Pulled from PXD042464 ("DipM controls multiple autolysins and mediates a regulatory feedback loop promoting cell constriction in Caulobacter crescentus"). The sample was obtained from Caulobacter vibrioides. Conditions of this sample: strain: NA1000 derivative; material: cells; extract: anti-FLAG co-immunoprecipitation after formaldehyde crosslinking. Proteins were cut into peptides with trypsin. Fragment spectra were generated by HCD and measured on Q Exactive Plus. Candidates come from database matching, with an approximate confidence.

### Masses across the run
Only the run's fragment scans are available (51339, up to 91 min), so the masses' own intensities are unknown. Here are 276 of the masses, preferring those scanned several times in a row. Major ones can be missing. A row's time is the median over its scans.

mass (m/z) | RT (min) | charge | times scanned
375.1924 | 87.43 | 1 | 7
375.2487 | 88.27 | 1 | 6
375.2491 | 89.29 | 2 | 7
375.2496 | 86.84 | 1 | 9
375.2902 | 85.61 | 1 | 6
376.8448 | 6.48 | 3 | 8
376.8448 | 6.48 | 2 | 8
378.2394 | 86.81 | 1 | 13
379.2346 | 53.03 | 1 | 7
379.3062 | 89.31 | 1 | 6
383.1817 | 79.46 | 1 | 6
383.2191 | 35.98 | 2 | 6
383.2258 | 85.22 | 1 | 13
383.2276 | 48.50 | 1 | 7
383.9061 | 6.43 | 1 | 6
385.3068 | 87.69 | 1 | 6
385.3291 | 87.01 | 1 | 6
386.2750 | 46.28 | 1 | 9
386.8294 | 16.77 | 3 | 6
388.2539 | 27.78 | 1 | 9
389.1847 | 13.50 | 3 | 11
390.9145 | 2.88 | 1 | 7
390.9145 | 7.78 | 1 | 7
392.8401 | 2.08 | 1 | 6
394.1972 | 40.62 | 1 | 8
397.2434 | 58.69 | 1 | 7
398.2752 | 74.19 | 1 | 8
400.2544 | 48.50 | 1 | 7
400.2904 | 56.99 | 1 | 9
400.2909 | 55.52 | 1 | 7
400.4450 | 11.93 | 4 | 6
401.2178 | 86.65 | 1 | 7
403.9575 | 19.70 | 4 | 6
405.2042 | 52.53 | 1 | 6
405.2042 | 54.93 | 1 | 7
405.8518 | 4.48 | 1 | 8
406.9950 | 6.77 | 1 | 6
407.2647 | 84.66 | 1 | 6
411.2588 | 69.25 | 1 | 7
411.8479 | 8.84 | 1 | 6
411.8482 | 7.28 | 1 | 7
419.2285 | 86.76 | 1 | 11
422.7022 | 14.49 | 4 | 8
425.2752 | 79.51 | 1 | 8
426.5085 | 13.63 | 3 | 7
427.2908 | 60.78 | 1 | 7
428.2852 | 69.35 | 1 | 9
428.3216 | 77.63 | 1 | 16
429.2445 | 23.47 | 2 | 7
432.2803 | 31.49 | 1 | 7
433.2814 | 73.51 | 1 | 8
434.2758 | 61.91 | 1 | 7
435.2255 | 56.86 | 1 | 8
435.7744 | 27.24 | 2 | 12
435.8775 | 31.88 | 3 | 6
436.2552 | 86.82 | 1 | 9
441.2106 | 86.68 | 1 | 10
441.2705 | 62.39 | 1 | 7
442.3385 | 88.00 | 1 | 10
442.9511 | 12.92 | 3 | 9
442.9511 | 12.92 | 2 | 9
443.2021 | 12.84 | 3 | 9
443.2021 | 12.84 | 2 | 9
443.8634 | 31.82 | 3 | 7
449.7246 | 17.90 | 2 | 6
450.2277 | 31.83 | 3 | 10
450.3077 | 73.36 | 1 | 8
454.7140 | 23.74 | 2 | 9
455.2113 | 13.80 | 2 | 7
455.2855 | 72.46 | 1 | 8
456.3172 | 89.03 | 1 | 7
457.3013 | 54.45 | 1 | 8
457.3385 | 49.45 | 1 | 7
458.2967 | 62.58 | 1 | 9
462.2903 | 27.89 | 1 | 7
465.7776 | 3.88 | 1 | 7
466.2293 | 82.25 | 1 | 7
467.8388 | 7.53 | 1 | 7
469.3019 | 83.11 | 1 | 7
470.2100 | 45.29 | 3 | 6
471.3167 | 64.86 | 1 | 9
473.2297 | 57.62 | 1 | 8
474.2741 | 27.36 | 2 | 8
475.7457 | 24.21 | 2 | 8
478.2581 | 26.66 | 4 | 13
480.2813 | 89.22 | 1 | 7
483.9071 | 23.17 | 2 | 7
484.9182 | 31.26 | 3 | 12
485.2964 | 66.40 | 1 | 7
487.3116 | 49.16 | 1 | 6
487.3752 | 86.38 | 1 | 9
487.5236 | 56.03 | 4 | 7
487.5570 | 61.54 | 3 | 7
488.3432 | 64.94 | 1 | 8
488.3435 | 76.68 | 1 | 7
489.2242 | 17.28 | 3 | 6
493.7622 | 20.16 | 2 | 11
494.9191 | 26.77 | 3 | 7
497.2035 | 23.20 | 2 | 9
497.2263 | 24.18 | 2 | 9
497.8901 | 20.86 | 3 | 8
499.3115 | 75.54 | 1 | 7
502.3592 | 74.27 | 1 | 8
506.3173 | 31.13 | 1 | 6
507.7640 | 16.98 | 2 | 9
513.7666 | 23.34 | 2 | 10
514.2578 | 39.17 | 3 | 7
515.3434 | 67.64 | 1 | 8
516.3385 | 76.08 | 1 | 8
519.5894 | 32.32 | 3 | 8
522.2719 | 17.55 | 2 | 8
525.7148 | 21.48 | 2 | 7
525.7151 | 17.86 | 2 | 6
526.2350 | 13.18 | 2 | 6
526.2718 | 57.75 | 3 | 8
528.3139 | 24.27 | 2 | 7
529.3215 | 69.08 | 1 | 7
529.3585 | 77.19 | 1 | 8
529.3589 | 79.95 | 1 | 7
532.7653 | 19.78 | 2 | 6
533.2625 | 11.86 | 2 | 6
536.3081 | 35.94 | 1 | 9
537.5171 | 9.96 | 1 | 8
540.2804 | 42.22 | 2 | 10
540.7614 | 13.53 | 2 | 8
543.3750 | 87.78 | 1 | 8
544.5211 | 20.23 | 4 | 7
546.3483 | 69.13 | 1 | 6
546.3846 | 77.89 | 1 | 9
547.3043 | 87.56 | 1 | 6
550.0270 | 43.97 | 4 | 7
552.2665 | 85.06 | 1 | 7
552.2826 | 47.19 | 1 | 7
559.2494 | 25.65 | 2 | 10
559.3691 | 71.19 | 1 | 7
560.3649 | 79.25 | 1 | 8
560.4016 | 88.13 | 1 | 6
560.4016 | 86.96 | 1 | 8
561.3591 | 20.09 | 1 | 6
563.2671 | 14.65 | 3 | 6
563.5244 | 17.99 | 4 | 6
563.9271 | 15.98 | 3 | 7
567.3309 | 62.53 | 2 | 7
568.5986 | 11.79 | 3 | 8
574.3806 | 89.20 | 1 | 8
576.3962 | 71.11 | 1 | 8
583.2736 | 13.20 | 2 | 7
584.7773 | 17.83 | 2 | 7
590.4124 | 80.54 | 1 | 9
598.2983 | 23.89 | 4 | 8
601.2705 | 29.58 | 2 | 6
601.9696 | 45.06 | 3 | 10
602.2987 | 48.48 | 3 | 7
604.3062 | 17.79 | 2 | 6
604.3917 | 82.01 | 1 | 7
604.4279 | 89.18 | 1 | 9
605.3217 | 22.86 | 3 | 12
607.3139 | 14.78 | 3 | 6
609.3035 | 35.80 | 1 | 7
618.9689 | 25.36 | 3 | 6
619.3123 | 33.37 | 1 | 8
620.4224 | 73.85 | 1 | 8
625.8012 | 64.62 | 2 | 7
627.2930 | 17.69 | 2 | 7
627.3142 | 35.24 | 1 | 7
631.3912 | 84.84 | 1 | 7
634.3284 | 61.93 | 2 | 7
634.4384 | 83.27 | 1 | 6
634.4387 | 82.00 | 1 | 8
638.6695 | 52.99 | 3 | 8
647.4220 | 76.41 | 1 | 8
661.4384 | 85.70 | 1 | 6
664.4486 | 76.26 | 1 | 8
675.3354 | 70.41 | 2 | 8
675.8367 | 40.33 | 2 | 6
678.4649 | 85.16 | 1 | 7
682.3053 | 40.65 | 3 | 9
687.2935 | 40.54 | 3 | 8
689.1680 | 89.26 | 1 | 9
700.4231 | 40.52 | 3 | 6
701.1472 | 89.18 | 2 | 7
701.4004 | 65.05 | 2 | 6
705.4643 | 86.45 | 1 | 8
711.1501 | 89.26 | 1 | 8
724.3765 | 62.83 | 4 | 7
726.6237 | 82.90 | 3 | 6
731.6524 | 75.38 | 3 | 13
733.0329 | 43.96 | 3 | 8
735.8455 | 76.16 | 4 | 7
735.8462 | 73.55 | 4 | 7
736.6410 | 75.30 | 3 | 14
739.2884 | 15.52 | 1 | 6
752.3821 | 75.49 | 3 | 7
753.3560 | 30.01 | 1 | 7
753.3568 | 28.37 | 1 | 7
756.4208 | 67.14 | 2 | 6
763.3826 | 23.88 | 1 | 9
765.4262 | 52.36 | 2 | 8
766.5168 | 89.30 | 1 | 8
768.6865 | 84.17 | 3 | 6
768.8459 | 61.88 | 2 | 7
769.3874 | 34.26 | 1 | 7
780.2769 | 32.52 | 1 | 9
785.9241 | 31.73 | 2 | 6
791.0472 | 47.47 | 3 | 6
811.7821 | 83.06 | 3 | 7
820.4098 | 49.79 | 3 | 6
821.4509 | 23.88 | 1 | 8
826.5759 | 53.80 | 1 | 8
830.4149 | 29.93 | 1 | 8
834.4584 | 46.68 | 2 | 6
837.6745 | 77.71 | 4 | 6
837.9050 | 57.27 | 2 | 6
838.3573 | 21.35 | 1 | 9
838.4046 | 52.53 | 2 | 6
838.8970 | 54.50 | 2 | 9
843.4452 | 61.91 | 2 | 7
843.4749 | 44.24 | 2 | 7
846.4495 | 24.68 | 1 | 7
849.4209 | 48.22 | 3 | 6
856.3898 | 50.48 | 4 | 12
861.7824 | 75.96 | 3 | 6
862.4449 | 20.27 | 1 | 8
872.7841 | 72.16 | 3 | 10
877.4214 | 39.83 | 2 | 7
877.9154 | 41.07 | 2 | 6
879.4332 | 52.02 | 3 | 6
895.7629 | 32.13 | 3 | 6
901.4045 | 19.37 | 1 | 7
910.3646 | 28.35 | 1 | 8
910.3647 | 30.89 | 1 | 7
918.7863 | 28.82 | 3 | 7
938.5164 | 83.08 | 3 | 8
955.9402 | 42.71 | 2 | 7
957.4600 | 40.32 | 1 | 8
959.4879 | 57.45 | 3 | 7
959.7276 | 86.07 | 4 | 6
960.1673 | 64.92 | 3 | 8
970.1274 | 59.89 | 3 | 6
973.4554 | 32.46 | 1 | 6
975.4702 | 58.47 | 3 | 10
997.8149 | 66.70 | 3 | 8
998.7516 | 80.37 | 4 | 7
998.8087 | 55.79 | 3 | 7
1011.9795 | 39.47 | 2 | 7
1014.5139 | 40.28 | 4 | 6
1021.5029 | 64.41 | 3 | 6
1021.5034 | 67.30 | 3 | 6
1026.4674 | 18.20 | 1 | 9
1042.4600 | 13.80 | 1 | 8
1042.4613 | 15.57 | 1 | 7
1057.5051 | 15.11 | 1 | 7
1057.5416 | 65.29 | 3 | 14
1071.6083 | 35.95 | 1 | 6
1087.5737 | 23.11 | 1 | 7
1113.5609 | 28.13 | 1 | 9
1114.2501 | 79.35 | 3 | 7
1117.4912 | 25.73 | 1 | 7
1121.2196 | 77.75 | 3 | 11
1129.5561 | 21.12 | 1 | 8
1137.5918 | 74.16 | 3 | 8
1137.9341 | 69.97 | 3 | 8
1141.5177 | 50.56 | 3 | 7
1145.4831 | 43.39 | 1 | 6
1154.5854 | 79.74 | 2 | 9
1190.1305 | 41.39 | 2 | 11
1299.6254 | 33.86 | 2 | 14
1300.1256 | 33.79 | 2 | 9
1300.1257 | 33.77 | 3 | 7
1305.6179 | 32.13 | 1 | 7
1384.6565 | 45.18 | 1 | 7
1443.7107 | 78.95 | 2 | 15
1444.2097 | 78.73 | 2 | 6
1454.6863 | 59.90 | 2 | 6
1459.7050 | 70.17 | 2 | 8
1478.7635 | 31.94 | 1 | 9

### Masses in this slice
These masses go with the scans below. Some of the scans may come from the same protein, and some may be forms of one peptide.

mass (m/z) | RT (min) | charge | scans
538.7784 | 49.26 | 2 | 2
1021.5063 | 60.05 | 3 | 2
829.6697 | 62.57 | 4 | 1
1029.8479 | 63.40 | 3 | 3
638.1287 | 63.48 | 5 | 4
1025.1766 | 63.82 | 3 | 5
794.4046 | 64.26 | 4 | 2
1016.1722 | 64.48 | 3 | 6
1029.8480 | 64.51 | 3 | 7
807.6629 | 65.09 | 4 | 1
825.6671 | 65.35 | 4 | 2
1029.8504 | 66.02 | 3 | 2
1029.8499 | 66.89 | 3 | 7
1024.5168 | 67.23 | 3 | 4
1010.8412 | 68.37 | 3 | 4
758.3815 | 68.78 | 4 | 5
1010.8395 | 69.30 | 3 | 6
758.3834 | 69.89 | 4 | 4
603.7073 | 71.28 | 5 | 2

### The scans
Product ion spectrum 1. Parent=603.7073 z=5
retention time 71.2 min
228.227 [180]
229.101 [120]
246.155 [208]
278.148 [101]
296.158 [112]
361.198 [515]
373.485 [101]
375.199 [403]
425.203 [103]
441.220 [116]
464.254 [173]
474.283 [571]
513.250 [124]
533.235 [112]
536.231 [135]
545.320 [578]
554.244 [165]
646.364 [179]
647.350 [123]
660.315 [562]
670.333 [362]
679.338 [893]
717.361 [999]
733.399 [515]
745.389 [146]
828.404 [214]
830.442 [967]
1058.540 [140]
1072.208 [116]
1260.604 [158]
Fragment assignments: 361.198 y2 +WR; 474.283 y3 +I; 545.320 y4 +A; 646.364 y5 +T; 733.399 y6 +S; 1260.604 y11; 679.338 y12 2+ +P; 533.235 b5; 717.361 b7 +LA; 830.442 b8 +L; 464.254 b9 2+ +P; 1058.540 b10 +M; 745.389 b14 2+; 670.333 y12-H2O 2+; 828.404 y15-NH3 2+; 229.101 internal-PM; 278.148 internal-PPT-H2O; 296.158 internal-PPT; 425.203 internal-PPTE; 513.250 internal-PMVAN; 554.244 internal-PPTEE; 660.315 internal-PMVANF
Interpretation: KGMDTLALPMVANFPAPPTEEASTAIWR
Reliability: highly likely
Also possible: none
From: Soluble lytic murein transglycosylase SdpA (sdpA, A0A0H3C7P1)

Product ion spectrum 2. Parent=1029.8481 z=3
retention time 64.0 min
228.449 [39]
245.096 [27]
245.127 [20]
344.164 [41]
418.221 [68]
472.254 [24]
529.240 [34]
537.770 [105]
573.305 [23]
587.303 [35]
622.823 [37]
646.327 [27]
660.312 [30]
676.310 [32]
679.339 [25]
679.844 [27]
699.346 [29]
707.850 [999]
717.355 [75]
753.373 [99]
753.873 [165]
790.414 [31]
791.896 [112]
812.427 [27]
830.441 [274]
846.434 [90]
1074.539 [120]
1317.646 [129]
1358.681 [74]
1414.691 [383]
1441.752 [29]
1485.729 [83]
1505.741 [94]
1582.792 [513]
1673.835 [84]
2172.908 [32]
Fragment assignments: nothing assigned
Interpretation: no reliable match

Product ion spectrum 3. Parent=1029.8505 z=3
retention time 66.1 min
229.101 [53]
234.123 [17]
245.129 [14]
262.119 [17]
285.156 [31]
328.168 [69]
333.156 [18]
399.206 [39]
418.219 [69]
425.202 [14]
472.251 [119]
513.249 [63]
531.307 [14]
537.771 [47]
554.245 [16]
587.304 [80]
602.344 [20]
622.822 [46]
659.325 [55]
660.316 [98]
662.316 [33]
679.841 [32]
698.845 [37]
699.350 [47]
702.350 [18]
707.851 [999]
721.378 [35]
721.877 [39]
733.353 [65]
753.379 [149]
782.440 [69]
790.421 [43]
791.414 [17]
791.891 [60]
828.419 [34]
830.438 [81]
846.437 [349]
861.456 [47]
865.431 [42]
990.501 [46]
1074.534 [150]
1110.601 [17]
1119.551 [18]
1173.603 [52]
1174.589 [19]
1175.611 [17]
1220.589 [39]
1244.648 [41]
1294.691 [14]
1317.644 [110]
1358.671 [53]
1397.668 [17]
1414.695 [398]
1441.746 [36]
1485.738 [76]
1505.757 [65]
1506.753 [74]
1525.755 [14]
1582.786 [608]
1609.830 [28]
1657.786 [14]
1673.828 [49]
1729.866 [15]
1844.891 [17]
Fragment assignments: nothing assigned
Interpretation: no confident match

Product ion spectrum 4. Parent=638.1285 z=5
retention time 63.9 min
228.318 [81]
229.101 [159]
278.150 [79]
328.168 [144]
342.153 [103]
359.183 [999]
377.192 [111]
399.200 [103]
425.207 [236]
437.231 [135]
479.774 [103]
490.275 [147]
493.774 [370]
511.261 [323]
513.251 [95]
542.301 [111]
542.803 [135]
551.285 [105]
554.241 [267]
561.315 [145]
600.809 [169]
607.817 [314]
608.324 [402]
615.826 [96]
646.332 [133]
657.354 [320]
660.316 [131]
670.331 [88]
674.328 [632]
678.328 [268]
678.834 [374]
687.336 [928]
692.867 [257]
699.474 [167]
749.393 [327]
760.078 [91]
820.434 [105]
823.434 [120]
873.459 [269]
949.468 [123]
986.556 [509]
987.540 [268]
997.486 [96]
Fragment assignments: 377.192 y2 +W[+15.9949]R; 490.275 y3 +I; 561.315 y4 +A; 749.393 y6 +ST; 820.434 y7 +A; 949.468 y8 +E; 687.336 y12 2+; 873.459 b8; 437.231 b8 2+; 986.556 b9 +L; 493.774 b9 2+; 542.301 b10 2+ +P; 607.817 b11 2+ +M; 657.354 b12 2+ +V; 692.867 b13 2+ +A; 823.434 b15 2+ +NF; 359.183 y2-H2O; 678.328 y12-H2O 2+; 678.834 y12-NH3 2+; 229.101 internal-PM; 328.168 internal-PMV; 513.251 internal-PMVAN; 554.241 internal-PPTEE; 660.316 internal-PMVANF; 542.803 b10 2+ iso1; 608.324 b11 2+ iso1
Interpretation: RKGMDTLALPMVANFPAPPTEEASTAIW[+15.9949]R
Reliability: more likely than not
Also possible: none
From: Soluble lytic murein transglycosylase SdpA (sdpA, A0A0H3C7P1), if the peptide is right

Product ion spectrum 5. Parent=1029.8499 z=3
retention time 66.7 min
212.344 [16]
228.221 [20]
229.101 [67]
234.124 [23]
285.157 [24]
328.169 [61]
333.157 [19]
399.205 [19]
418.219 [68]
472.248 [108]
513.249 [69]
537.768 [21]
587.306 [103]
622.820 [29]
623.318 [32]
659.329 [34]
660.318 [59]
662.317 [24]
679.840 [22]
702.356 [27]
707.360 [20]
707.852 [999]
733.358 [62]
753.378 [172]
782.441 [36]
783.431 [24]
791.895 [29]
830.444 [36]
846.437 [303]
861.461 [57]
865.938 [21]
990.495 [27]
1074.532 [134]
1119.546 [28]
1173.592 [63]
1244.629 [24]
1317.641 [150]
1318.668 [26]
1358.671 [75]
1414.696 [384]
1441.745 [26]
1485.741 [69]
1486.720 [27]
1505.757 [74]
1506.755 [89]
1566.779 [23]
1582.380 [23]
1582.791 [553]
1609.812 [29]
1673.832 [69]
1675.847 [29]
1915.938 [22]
Fragment assignments: nothing assigned
Interpretation: unknown

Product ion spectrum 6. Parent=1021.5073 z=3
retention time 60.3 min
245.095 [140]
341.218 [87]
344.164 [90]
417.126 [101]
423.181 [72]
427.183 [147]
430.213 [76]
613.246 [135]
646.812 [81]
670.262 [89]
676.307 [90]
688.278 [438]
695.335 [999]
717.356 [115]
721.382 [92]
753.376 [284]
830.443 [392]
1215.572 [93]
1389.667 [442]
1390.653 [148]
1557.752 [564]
Fragment assignments: 646.812 y11 2+; 1389.667 y12 +P; 695.335 y12 2+; 1557.752 y14 +PA; 717.356 b7; 830.443 b8 +L; 753.376 b14 2+; 245.095 internal-PM[+15.9949]; 344.164 internal-PM[+15.9949]V; 676.307 internal-PM[+15.9949]VANF
Interpretation: KGMDTLALPM[+15.9949]VANFPAPPTEEASTAIW[+31.9898]R
Reliability: less likely
Also possible: none
From: Soluble lytic murein transglycosylase SdpA (sdpA, A0A0H3C7P1), if the peptide is right

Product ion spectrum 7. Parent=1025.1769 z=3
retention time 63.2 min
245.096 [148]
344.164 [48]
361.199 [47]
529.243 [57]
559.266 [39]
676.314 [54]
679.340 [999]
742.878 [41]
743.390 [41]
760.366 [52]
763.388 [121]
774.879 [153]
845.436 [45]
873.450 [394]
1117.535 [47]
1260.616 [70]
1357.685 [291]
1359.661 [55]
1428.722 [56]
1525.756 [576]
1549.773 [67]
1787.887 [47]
Fragment assignments: 361.199 y2 +WR; 1260.616 y11; 1357.685 y12 +P; 679.340 y12 2+; 1428.722 y13 +A; 1525.756 y14 +P; 763.388 y14 2+; 760.366 b7; 873.450 b8 +L; 1117.535 b10 +PM[+15.9949]; 559.266 b10 2+; 774.879 b14 2+; 245.096 internal-PM[+15.9949]; 344.164 internal-PM[+15.9949]V; 529.243 internal-PM[+15.9949]VAN; 676.314 internal-PM[+15.9949]VANF
Interpretation: [+43.0058]-KGMDTLALPM[+15.9949]VANFPAPPTEEASTAIWR
Reliability: less likely
Also possible: none
From: Soluble lytic murein transglycosylase SdpA (sdpA, A0A0H3C7P1), if the peptide is right

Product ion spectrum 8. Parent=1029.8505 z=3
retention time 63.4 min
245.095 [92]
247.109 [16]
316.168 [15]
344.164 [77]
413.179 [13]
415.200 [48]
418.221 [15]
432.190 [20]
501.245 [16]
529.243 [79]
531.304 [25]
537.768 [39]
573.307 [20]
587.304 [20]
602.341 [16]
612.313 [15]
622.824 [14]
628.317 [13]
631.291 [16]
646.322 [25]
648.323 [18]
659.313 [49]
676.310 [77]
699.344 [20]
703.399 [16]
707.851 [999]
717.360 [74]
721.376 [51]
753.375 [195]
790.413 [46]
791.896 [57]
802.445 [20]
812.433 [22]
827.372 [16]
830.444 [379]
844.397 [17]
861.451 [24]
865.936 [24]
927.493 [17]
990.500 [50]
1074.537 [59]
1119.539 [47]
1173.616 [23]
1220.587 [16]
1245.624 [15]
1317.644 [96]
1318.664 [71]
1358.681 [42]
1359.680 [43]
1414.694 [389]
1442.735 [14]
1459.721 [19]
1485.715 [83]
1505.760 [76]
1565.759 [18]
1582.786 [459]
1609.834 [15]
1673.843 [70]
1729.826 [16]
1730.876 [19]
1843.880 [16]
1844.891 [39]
Fragment assignments: nothing assigned
Interpretation: unknown

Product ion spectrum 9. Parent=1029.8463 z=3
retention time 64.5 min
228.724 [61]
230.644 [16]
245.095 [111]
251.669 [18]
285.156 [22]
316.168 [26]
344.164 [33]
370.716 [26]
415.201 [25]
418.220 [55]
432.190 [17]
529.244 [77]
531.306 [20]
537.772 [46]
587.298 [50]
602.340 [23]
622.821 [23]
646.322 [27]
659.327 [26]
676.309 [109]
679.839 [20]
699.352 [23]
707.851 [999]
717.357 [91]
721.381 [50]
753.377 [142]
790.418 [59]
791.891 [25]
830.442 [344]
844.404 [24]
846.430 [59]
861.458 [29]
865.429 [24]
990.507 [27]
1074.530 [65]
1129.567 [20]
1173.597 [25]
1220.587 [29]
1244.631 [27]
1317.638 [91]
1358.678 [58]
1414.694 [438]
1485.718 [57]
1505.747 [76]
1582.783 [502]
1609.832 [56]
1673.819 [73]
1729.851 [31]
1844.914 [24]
Fragment assignments: nothing assigned
Interpretation: not identified

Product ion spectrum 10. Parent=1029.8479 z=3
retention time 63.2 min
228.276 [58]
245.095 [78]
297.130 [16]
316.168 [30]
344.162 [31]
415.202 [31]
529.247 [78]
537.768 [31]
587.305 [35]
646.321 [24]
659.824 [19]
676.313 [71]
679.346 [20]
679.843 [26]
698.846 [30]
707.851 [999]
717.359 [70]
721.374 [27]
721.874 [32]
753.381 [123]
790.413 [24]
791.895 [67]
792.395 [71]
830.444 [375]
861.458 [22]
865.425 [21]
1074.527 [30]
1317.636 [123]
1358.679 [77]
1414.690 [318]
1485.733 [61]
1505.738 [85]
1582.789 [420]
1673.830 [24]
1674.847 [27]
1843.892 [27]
Fragment assignments: nothing assigned
Interpretation: unidentified

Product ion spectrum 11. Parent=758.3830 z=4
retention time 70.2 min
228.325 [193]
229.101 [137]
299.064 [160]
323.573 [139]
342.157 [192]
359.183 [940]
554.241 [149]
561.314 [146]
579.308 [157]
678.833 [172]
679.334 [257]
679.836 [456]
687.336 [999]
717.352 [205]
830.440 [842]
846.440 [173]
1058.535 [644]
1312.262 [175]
Against scan 1, the neutral mass is about 16.00 Da heavier. Recurring here: scan 1's b7, b8 and y12 2+.
Fragment assignments: 679.334 y12 2+; 717.352 b7; 359.183 b7 2+; 830.440 b8 +L; 679.836 b13 2+; 554.241 internal-PPTEE
Interpretation: KGMDTLALPM[+15.9949]VANFPAPPTEEASTAIWR
Reliability: about even
Also possible: none
From: Soluble lytic murein transglycosylase SdpA (sdpA, A0A0H3C7P1), if the peptide is right

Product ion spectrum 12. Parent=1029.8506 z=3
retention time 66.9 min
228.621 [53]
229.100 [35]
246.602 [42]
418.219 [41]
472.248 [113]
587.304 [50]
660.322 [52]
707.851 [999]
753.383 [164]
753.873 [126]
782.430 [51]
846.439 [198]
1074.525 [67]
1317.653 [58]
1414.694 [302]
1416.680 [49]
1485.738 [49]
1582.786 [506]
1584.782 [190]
Fragment assignments: 1317.653 y11; 1414.694 y12 +P; 707.851 y12 2+; 1485.738 y13 +A; 1582.786 y14 +P; 846.439 b8; 472.248 b9 2+ +P; 1074.525 b10 +M; 587.304 b11 2+ +V; 753.383 b14 2+ +ANF; 1584.782 b15-H2O; 229.100 internal-PM; 660.322 internal-PMVANF
Interpretation: KGM[+15.9949]DTLALPMVANFPAPPTE[+57.0215]EASTAIWR
Reliability: less likely
Also possible: KGM[+15.9949]DTLALPMVANFPAPPTEE[+57.0215]ASTAIWR [less likely]
The site of the modification is ambiguous.
From: Soluble lytic murein transglycosylase SdpA (sdpA, A0A0H3C7P1), if the peptide is right

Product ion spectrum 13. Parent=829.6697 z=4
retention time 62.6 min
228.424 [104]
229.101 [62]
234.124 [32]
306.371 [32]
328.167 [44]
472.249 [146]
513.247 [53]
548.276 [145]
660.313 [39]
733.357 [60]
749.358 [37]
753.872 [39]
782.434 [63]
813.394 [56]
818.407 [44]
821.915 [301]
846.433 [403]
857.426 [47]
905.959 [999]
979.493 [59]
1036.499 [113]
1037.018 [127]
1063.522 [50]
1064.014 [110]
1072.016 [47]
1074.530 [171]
Fragment assignments: 821.915 y14 2+; 548.276 y14 3+; 857.426 y15 2+ +A; 905.959 y16 2+ +P; 979.493 y17 2+ +F; 1036.499 y18 2+ +N; 1072.016 y19 2+ +A; 733.357 b7; 846.433 b8 +L; 472.249 b9 2+ +P; 1074.530 b10 +M; 813.394 y14-NH3 2+; 1063.522 y19-NH3 2+; 782.434 b8-CH4SO; 229.101 internal-PM; 328.167 internal-PMV; 513.247 internal-PMVAN; 660.313 internal-PMVANF
Interpretation: KGM[+15.9949]DTLALPMVANFPAPPTEEASTAIWRER
Reliability: highly likely
Also possible: none
From: Soluble lytic murein transglycosylase SdpA (sdpA, A0A0H3C7P1)

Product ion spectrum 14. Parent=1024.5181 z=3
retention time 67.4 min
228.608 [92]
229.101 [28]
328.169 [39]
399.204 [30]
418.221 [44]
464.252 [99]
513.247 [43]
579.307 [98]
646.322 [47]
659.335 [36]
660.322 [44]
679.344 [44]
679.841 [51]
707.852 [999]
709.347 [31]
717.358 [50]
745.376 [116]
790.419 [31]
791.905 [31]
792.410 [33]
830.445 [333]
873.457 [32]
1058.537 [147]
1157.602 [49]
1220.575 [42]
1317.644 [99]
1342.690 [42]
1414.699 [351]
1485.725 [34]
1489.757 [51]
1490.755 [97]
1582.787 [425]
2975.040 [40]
Fragment assignments: nothing assigned
Interpretation: no reliable match

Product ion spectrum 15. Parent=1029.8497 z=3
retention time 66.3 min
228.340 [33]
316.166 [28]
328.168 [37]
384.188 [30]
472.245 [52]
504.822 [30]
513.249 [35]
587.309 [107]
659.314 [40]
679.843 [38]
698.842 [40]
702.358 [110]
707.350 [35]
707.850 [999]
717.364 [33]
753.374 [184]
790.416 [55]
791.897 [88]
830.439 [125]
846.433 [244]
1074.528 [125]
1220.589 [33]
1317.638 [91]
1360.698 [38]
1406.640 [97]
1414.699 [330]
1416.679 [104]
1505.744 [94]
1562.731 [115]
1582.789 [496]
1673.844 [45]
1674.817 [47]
Fragment assignments: nothing assigned
Interpretation: unassigned

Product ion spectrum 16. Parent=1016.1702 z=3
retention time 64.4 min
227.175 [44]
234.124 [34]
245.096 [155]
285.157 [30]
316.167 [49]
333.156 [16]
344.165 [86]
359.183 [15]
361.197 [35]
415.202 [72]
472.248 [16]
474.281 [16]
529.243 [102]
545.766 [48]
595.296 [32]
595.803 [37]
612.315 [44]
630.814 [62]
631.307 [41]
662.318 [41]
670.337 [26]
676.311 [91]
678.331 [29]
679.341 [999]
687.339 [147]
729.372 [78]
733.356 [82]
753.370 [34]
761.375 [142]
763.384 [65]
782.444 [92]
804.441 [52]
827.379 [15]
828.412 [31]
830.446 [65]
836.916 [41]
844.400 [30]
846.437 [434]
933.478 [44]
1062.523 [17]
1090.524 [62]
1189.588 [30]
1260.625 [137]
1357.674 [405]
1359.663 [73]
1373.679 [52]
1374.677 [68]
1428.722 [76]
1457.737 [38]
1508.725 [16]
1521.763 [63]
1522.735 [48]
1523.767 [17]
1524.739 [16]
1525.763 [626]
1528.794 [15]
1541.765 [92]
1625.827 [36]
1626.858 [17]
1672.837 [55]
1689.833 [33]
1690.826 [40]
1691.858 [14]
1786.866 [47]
Relative to scan 1, this peptide measures about 31.99 Da heavier. Shared peaks include scan 1's y2, y3 and y12 2+. Shifted by that mass, divided by the ion's charge: that scan's b10 to 1090.524, b14 2+ to 761.375.
Fragment assignments: 361.197 y2 +WR; 474.281 y3 +I; 804.441 y7; 933.478 y8 +E; 1062.523 y9 +E; 1357.674 y12 +PPT; 679.341 y12 2+; 1428.722 y13 +A; 1525.763 y14 +P; 763.384 y14 2+; 1672.837 y15 +F; 836.916 y15 2+; 333.156 b3 +KGM[+15.9949]; 662.318 b6 +DTL; 733.356 b7 +A; 846.437 b8 +L; 472.248 b9 2+ +P; 1090.524 b10 +M[+15.9949]; 545.766 b10 2+; 1189.588 b11 +V; 595.296 b11 2+; 1260.625 b12 +A; 630.814 b12 2+; 1374.677 b13 +N; 1521.763 b14 +F; 761.375 b14 2+; 1689.833 b16 +PA; 1786.866 b17 +P; 344.165 y2-NH3; 670.337 y12-H2O 2+; 1508.725 y14-NH3; 782.444 b8-CH4SO; 415.202 b8-NH3 2+; 1457.737 b14-CH4SO; 1625.827 b16-CH4SO; 245.096 internal-PM[+15.9949]; 285.157 internal-VAN; 316.167 internal-FPA; 529.243 internal-PM[+15.9949]VAN; 676.311 internal-PM[+15.9949]VANF; 595.803 b11 2+ iso1; 1690.826 b16 iso1
Interpretation: KGM[+15.9949]DTLALPM[+15.9949]VANFPAPPTEEASTAIWR
Reliability: almost certain
Also possible: none
From: Soluble lytic murein transglycosylase SdpA (sdpA, A0A0H3C7P1)

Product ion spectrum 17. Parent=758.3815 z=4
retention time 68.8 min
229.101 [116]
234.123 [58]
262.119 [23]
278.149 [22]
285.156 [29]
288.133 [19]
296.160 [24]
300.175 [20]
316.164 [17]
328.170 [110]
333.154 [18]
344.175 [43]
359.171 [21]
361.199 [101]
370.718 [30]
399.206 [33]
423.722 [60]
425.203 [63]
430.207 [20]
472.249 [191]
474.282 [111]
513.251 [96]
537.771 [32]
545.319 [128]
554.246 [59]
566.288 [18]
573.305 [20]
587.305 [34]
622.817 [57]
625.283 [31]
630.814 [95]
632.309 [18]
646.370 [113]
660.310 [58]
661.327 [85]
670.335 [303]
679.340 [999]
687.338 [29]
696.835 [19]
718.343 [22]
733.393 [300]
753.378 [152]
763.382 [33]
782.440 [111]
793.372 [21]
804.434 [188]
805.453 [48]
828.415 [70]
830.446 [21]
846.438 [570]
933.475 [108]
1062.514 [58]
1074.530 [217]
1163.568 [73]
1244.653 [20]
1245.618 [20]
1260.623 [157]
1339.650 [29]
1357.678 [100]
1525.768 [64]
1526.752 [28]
Compared with scan 16, this peptide measures about 15.99 Da lighter. Recurring here: that scan's y3, y7, y8, y9, y12, y12 2+, y14 and y14 2+. Moved by the same mass, divided by the ion's charge: scan 16's b10 to 1074.530, b10 2+ to 537.771, b11 2+ to 587.305, b12 to 1244.653, b12 2+ to 622.817.
Fragment assignments: 361.199 y2 +WR; 474.282 y3 +I; 545.319 y4 +A; 646.370 y5 +T; 733.393 y6 +S; 804.434 y7 +A; 933.475 y8 +E; 1062.514 y9 +E; 1163.568 y10 +T; 1260.623 y11 +P; 630.814 y11 2+; 1357.678 y12 +P; 679.340 y12 2+; 1525.768 y14 +PA; 763.382 y14 2+; 333.154 b3 +KGM[+15.9949]; 846.438 b8; 423.722 b8 2+; 472.249 b9 2+ +P; 1074.530 b10 +M; 537.771 b10 2+; 587.305 b11 2+ +V; 1244.653 b12 +A; 622.817 b12 2+; 753.378 b14 2+ +NF; 344.175 y2-NH3; 1339.650 y12-H2O; 670.335 y12-H2O 2+; 782.440 b8-CH4SO; 828.415 b8-H2O; 229.101 internal-PM; 234.123 internal-NF-CO; 262.119 internal-NF; 278.149 internal-PPT-H2O; 285.156 internal-VAN; 296.160 internal-PPT; 316.164 internal-FPA; 328.170 internal-PMV; 359.171 internal-NFP; 399.206 internal-PMVA; 425.203 internal-PPTE; 430.207 internal-ANFP; 513.251 internal-PMVAN; 554.246 internal-PPTEE; 625.283 internal-PPTEEA
Interpretation: KGM[+15.9949]DTLALPMVANFPAPPTEEASTAIWR
Reliability: almost certain
Also possible: none
From: Soluble lytic murein transglycosylase SdpA (sdpA, A0A0H3C7P1)

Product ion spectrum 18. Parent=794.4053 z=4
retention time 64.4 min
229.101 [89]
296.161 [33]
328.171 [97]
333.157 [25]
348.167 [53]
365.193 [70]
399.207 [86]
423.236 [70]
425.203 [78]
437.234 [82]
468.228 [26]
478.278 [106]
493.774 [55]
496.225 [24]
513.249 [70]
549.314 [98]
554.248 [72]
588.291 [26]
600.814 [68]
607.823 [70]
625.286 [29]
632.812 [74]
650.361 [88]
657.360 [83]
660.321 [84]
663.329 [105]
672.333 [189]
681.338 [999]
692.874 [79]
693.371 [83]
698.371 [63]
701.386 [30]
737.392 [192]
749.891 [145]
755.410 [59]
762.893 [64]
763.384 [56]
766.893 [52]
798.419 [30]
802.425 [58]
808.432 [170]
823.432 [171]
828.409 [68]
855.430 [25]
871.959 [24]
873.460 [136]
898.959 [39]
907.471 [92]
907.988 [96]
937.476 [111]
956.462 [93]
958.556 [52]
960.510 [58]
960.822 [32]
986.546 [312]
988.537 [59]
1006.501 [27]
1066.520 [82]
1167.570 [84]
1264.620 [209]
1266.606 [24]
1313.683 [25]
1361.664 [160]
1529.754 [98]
Fragment assignments: 365.193 y2 +W[+3.9949]R; 478.278 y3 +I; 549.314 y4 +A; 650.361 y5 +T; 737.392 y6 +S; 808.432 y7 +A; 937.476 y8 +E; 1066.520 y9 +E; 1167.570 y10 +T; 1264.620 y11 +P; 632.812 y11 2+; 1361.664 y12 +P; 681.338 y12 2+; 1529.754 y14 +PA; 588.291 b5; 802.425 b7 +TL; 873.460 b8 +A; 437.234 b8 2+; 986.546 b9 +L; 493.774 b9 2+; 607.823 b11 2+ +PM; 657.360 b12 2+ +V; 692.874 b13 2+ +A; 749.891 b14 2+ +N; 823.432 b15 2+ +F; 871.959 b16 2+ +P; 907.471 b17 2+ +A; 348.167 y2-NH3; 672.333 y12-H2O 2+; 898.959 b17-NH3 2+; 958.556 a9; 229.101 internal-PM; 296.161 internal-PPT; 328.171 internal-PMV; 333.157 internal-ANF; 399.207 internal-PMVA; 425.203 internal-PPTE; 513.249 internal-PMVAN; 554.248 internal-PPTEE; 625.286 internal-PPTEEA; 660.321 internal-PMVANF; 693.371 b13 2+ iso1
Interpretation: RKGMDTLALPMVANFPAPPTEEASTAIW[+3.9949]R
Reliability: highly likely
Also possible: none
From: Soluble lytic murein transglycosylase SdpA (sdpA, A0A0H3C7P1)

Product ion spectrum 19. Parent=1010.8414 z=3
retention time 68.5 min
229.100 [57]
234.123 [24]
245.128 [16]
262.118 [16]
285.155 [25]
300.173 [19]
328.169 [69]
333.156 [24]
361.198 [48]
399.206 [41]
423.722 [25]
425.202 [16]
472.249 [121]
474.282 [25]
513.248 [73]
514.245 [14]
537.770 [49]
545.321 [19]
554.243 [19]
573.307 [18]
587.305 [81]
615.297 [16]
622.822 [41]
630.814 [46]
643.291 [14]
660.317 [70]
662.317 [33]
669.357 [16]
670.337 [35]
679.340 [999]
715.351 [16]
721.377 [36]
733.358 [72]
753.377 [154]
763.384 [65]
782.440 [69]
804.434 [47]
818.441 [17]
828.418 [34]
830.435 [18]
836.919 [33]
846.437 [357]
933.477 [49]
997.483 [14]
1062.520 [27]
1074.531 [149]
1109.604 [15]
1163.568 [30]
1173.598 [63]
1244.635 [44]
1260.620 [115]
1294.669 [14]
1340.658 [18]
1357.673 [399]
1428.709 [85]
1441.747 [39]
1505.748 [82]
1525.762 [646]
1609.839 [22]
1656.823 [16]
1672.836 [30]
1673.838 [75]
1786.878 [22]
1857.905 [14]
Same neutral mass as scan 17, at another charge and at about the same time. Shared peaks include that scan's y9, y10, y11, y11 2+, y12, y12 2+, y14 and y14 2+.
Fragment assignments: 361.198 y2 +WR; 474.282 y3 +I; 545.321 y4 +A; 804.434 y7 +AST; 933.477 y8 +E; 1062.520 y9 +E; 1163.568 y10 +T; 1260.620 y11 +P; 630.814 y11 2+; 1357.673 y12 +P; 679.340 y12 2+; 1428.709 y13 +A; 1525.762 y14 +P; 763.384 y14 2+; 1672.836 y15 +F; 836.919 y15 2+; 1786.878 y16 +N; 1857.905 y17 +A; 333.156 b3 +KGM[+15.9949]; 662.317 b6 +DTL; 733.358 b7 +A; 846.437 b8 +L; 423.722 b8 2+; 472.249 b9 2+ +P; 1074.531 b10 +M; 537.770 b10 2+; 1173.598 b11 +V; 587.305 b11 2+; 1244.635 b12 +A; 622.822 b12 2+; 1505.748 b14 +NF; 753.377 b14 2+; 1673.838 b16 +PA; 670.337 y12-H2O 2+; 669.357 b7-CH4SO; 782.440 b8-CH4SO; 1109.604 b11-CH4SO; 1340.658 b13-H2O; 1441.747 b14-CH4SO; 1609.839 b16-CH4SO; 1656.823 b16-NH3; 818.441 a8; 229.100 internal-PM; 234.123 internal-NF-CO; 245.128 internal-FP; 262.118 internal-NF; 285.155 internal-VAN; 328.169 internal-PMV; 399.206 internal-PMVA; 425.202 internal-PPTE; 513.248 internal-PMVAN; 554.243 internal-PPTEE; 660.317 internal-PMVANF
Interpretation: KGM[+15.9949]DTLALPMVANFPAPPTEEASTAIWR
Reliability: almost certain
Also possible: none
From: Soluble lytic murein transglycosylase SdpA (sdpA, A0A0H3C7P1)

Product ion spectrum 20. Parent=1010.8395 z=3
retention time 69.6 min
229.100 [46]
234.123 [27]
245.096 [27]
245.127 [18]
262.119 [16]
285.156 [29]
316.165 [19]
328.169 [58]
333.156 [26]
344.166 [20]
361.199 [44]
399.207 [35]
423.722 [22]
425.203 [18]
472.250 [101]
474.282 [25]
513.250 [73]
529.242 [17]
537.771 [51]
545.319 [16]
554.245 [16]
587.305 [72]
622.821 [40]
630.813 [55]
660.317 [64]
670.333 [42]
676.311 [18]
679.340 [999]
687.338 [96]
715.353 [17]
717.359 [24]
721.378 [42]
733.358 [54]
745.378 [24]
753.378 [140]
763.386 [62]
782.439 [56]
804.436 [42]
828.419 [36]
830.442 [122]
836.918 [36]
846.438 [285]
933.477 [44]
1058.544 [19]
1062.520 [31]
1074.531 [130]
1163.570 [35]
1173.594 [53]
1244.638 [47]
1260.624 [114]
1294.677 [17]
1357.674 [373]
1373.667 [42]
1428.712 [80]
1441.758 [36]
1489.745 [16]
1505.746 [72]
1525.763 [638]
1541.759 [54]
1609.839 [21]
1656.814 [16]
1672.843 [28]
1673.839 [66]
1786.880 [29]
The same neutral mass as scan 17, at another charge. Shared peaks include scan 17's y9, y10, y11, y11 2+, y12, y12 2+, y14 and y14 2+.
Fragment assignments: 361.199 y2 +WR; 474.282 y3 +I; 545.319 y4 +A; 804.436 y7 +AST; 933.477 y8 +E; 1062.520 y9 +E; 1163.570 y10 +T; 1260.624 y11 +P; 630.813 y11 2+; 1357.674 y12 +P; 679.340 y12 2+; 1428.712 y13 +A; 1525.763 y14 +P; 763.386 y14 2+; 1672.843 y15 +F; 836.918 y15 2+; 1786.880 y16 +N; 333.156 b3 +KGM[+15.9949]; 733.358 b7; 846.438 b8 +L; 423.722 b8 2+; 472.250 b9 2+ +P; 1074.531 b10 +M; 537.771 b10 2+; 1173.594 b11 +V; 587.305 b11 2+; 1244.638 b12 +A; 622.821 b12 2+; 1505.746 b14 +NF; 753.378 b14 2+; 1673.839 b16 +PA; 670.333 y12-H2O 2+; 782.439 b8-CH4SO; 1294.677 b13-CH4SO; 1441.758 b14-CH4SO; 1609.839 b16-CH4SO; 1656.814 b16-NH3; 229.100 internal-PM; 234.123 internal-NF-CO; 245.127 internal-FP; 262.119 internal-NF; 285.156 internal-VAN; 316.165 internal-FPA; 328.169 internal-PMV; 399.207 internal-PMVA; 425.203 internal-PPTE; 513.250 internal-PMVAN; 554.245 internal-PPTEE; 660.317 internal-PMVANF
Interpretation: KGM[+15.9949]DTLALPMVANFPAPPTEEASTAIWR
Reliability: almost certain
Also possible: none
From: Soluble lytic murein transglycosylase SdpA (sdpA, A0A0H3C7P1)

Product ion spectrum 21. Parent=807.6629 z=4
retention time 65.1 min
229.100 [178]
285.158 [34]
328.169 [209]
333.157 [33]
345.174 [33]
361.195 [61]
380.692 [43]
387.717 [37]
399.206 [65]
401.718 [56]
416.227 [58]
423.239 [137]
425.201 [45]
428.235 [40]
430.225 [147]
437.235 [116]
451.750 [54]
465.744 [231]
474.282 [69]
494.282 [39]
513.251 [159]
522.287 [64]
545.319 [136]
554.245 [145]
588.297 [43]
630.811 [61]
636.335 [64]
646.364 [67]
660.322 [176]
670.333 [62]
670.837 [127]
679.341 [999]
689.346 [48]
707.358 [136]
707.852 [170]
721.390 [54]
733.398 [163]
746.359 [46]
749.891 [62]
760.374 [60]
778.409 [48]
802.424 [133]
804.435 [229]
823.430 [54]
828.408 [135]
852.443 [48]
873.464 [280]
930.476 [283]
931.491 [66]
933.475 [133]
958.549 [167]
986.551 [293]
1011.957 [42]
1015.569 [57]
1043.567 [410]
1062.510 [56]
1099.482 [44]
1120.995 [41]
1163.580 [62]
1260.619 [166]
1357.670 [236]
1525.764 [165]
Fragment assignments: 361.195 y2 +WR; 474.282 y3 +I; 545.319 y4 +A; 646.364 y5 +T; 733.398 y6 +S; 804.435 y7 +A; 933.475 y8 +E; 1062.510 y9 +E; 1163.580 y10 +T; 1260.619 y11 +P; 630.811 y11 2+; 1357.670 y12 +P; 679.341 y12 2+; 1525.764 y14 +PA; 588.297 b5; 689.346 b6 +T; 345.174 b6 2+; 802.424 b7 +L; 401.718 b7 2+; 873.464 b8 +A; 437.235 b8 2+; 986.551 b9 +L; 636.335 b11 2+ +PM[+57.0215]; 721.390 b13 2+ +VA; 778.409 b14 2+ +N; 670.333 y12-H2O 2+; 670.837 y12-NH3 2+; 828.408 y15-NH3 2+; 428.235 b8-H2O 2+; 958.549 a9; 285.158 internal-VAN; 333.157 internal-ANF; 399.206 internal-LPM[+57.0215]; 425.201 internal-PPTE; 554.245 internal-PPTEE
Interpretation: RKGMDTLALPM[+57.0215]VANFPAPPTEEASTAIWR
Reliability: less likely
Also possible: [+57.0215]-RKGMDTLALPMVANFPAPPTEEASTAIWR [less likely]; RKGM[+57.0215]DTLALPMVANFPAPPTEEASTAIWR [less likely]
The site of the modification is ambiguous.
From: Soluble lytic murein transglycosylase SdpA (sdpA, A0A0H3C7P1), if the peptide is right

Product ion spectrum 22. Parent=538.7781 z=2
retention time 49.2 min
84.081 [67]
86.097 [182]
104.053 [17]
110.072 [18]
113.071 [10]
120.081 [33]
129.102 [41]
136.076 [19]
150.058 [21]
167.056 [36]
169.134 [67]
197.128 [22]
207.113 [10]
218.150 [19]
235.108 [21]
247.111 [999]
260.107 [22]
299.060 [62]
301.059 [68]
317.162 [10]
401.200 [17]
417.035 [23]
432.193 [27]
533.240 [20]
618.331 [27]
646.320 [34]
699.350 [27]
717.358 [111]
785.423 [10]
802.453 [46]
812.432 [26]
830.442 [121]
Relative to scan 1, the neutral mass is about 1937.96 Da lighter. Shared peaks include that scan's b5, b7 and b8.
Fragment assignments: 150.058 y1 +M; 247.111 y2 +P; 317.162 b3 +KGM; 432.193 b4 +D; 533.240 b5 +T; 646.320 b6 +L; 717.358 b7 +A; 830.442 b8 +L; 699.350 b7-H2O; 812.432 b8-H2O; 618.331 a6; 401.200 internal-DTLA; 84.081 imm(K-NH3); 86.097 imm(L/I); 104.053 imm(M)
Interpretation: KGMDTLALPM
Reliability: almost certain
Also possible: none
From: Soluble lytic murein transglycosylase SdpA (sdpA, A0A0H3C7P1)

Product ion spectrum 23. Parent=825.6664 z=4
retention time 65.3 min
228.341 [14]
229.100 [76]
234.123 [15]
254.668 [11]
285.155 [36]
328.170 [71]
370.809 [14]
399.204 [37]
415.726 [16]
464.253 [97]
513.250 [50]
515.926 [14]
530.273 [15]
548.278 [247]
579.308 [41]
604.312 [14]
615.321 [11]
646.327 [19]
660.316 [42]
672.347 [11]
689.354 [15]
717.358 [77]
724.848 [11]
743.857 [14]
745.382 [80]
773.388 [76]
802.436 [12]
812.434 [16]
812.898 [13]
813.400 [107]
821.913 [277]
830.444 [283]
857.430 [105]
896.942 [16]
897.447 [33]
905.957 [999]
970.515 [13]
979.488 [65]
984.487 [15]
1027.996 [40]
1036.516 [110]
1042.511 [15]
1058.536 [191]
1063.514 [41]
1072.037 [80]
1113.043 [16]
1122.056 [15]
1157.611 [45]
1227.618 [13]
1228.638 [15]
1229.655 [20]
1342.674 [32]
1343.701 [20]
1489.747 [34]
Against scan 13, the neutral mass is about 16.01 Da lighter. Shared peaks include scan 13's y14 2+, y14 3+, y15 2+, y16 2+, y17 2+, y18 2+ and y19 2+. Shifted by that mass, divided by the ion's charge: scan 13's b7 to 717.358, b9 2+ to 464.253, b10 to 1058.536.
Fragment assignments: 773.388 y13 2+; 515.926 y13 3+; 821.913 y14 2+ +P; 548.278 y14 3+; 857.430 y15 2+ +A; 905.957 y16 2+ +P; 604.312 y16 3+; 979.488 y17 2+ +F; 1036.516 y18 2+ +N; 1072.037 y19 2+ +A; 646.327 b6; 717.358 b7 +A; 830.444 b8 +L; 415.726 b8 2+; 464.253 b9 2+ +P; 1058.536 b10 +M; 1157.611 b11 +V; 579.308 b11 2+; 1228.638 b12 +A; 1342.674 b13 +N; 1489.747 b14 +F; 745.382 b14 2+; 1042.511 b29 3+; 812.898 y14-H2O 2+; 813.400 y14-NH3 2+; 896.942 y16-H2O 2+; 897.447 y16-NH3 2+; 1027.996 y18-NH3 2+; 1063.514 y19-NH3 2+; 1113.043 y20-NH3 2+; 812.434 b8-H2O; 229.100 internal-PM; 285.155 internal-VAN; 328.170 internal-PMV; 399.204 internal-PMVA; 513.250 internal-PMVAN; 660.316 internal-PMVANF
Interpretation: KGMDTLALPMVANFPAPPTEEASTAIWRER
Reliability: highly likely
Also possible: none
From: Soluble lytic murein transglycosylase SdpA (sdpA, A0A0H3C7P1)

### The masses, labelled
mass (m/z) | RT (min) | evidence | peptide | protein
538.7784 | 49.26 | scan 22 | KGMDTLALPM | sdpA
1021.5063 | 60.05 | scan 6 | KGMDTLALPM[+15.9949]VANFPAPPTEEASTAIW[+31.9898]R (only a guess) | sdpA, if the peptide is right
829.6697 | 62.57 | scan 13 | KGM[+15.9949]DTLALPMVANFPAPPTEEASTAIWRER | sdpA
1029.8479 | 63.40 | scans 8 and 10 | no label | -
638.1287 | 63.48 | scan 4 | RKGMDTLALPMVANFPAPPTEEASTAIW[+15.9949]R (uncertain) | sdpA, if the peptide is right
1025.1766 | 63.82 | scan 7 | [+43.0058]-KGMDTLALPM[+15.9949]VANFPAPPTEEASTAIWR (only a guess) | sdpA, if the peptide is right
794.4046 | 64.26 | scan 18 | RKGMDTLALPMVANFPAPPTEEASTAIW[+3.9949]R | sdpA
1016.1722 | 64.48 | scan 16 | KGM[+15.9949]DTLALPM[+15.9949]VANFPAPPTEEASTAIWR | sdpA
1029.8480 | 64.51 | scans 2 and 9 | no label | -
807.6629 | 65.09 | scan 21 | RKGMDTLALPM[+57.0215]VANFPAPPTEEASTAIWR (only a guess) | sdpA, if the peptide is right
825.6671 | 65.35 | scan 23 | KGMDTLALPMVANFPAPPTEEASTAIWRER | sdpA
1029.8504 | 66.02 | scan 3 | no label | -
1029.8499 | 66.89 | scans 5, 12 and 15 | KGM[+15.9949]DTLALPMVANFPAPPTE[+57.0215]EASTAIWR (only a guess) | sdpA, if the peptide is right
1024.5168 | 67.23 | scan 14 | no label | -
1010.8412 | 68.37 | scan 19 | KGM[+15.9949]DTLALPMVANFPAPPTEEASTAIWR | sdpA
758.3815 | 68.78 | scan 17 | KGM[+15.9949]DTLALPMVANFPAPPTEEASTAIWR | sdpA
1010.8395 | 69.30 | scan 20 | KGM[+15.9949]DTLALPMVANFPAPPTEEASTAIWR | sdpA
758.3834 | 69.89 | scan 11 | KGMDTLALPM[+15.9949]VANFPAPPTEEASTAIWR (uncertain) | sdpA, if the peptide is right
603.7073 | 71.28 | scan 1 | KGMDTLALPMVANFPAPPTEEASTAIWR | sdpA

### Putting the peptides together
- Scans 1, 13, 16, 17, 18, 19, 20, 22 and 23: 4 peptides of Soluble lytic murein transglycosylase SdpA (sdpA, A0A0H3C7P1). These scans cover residues 277-307 of its 699 residues. Scans 4, 6, 7, 11, 12 and 21 may belong here too.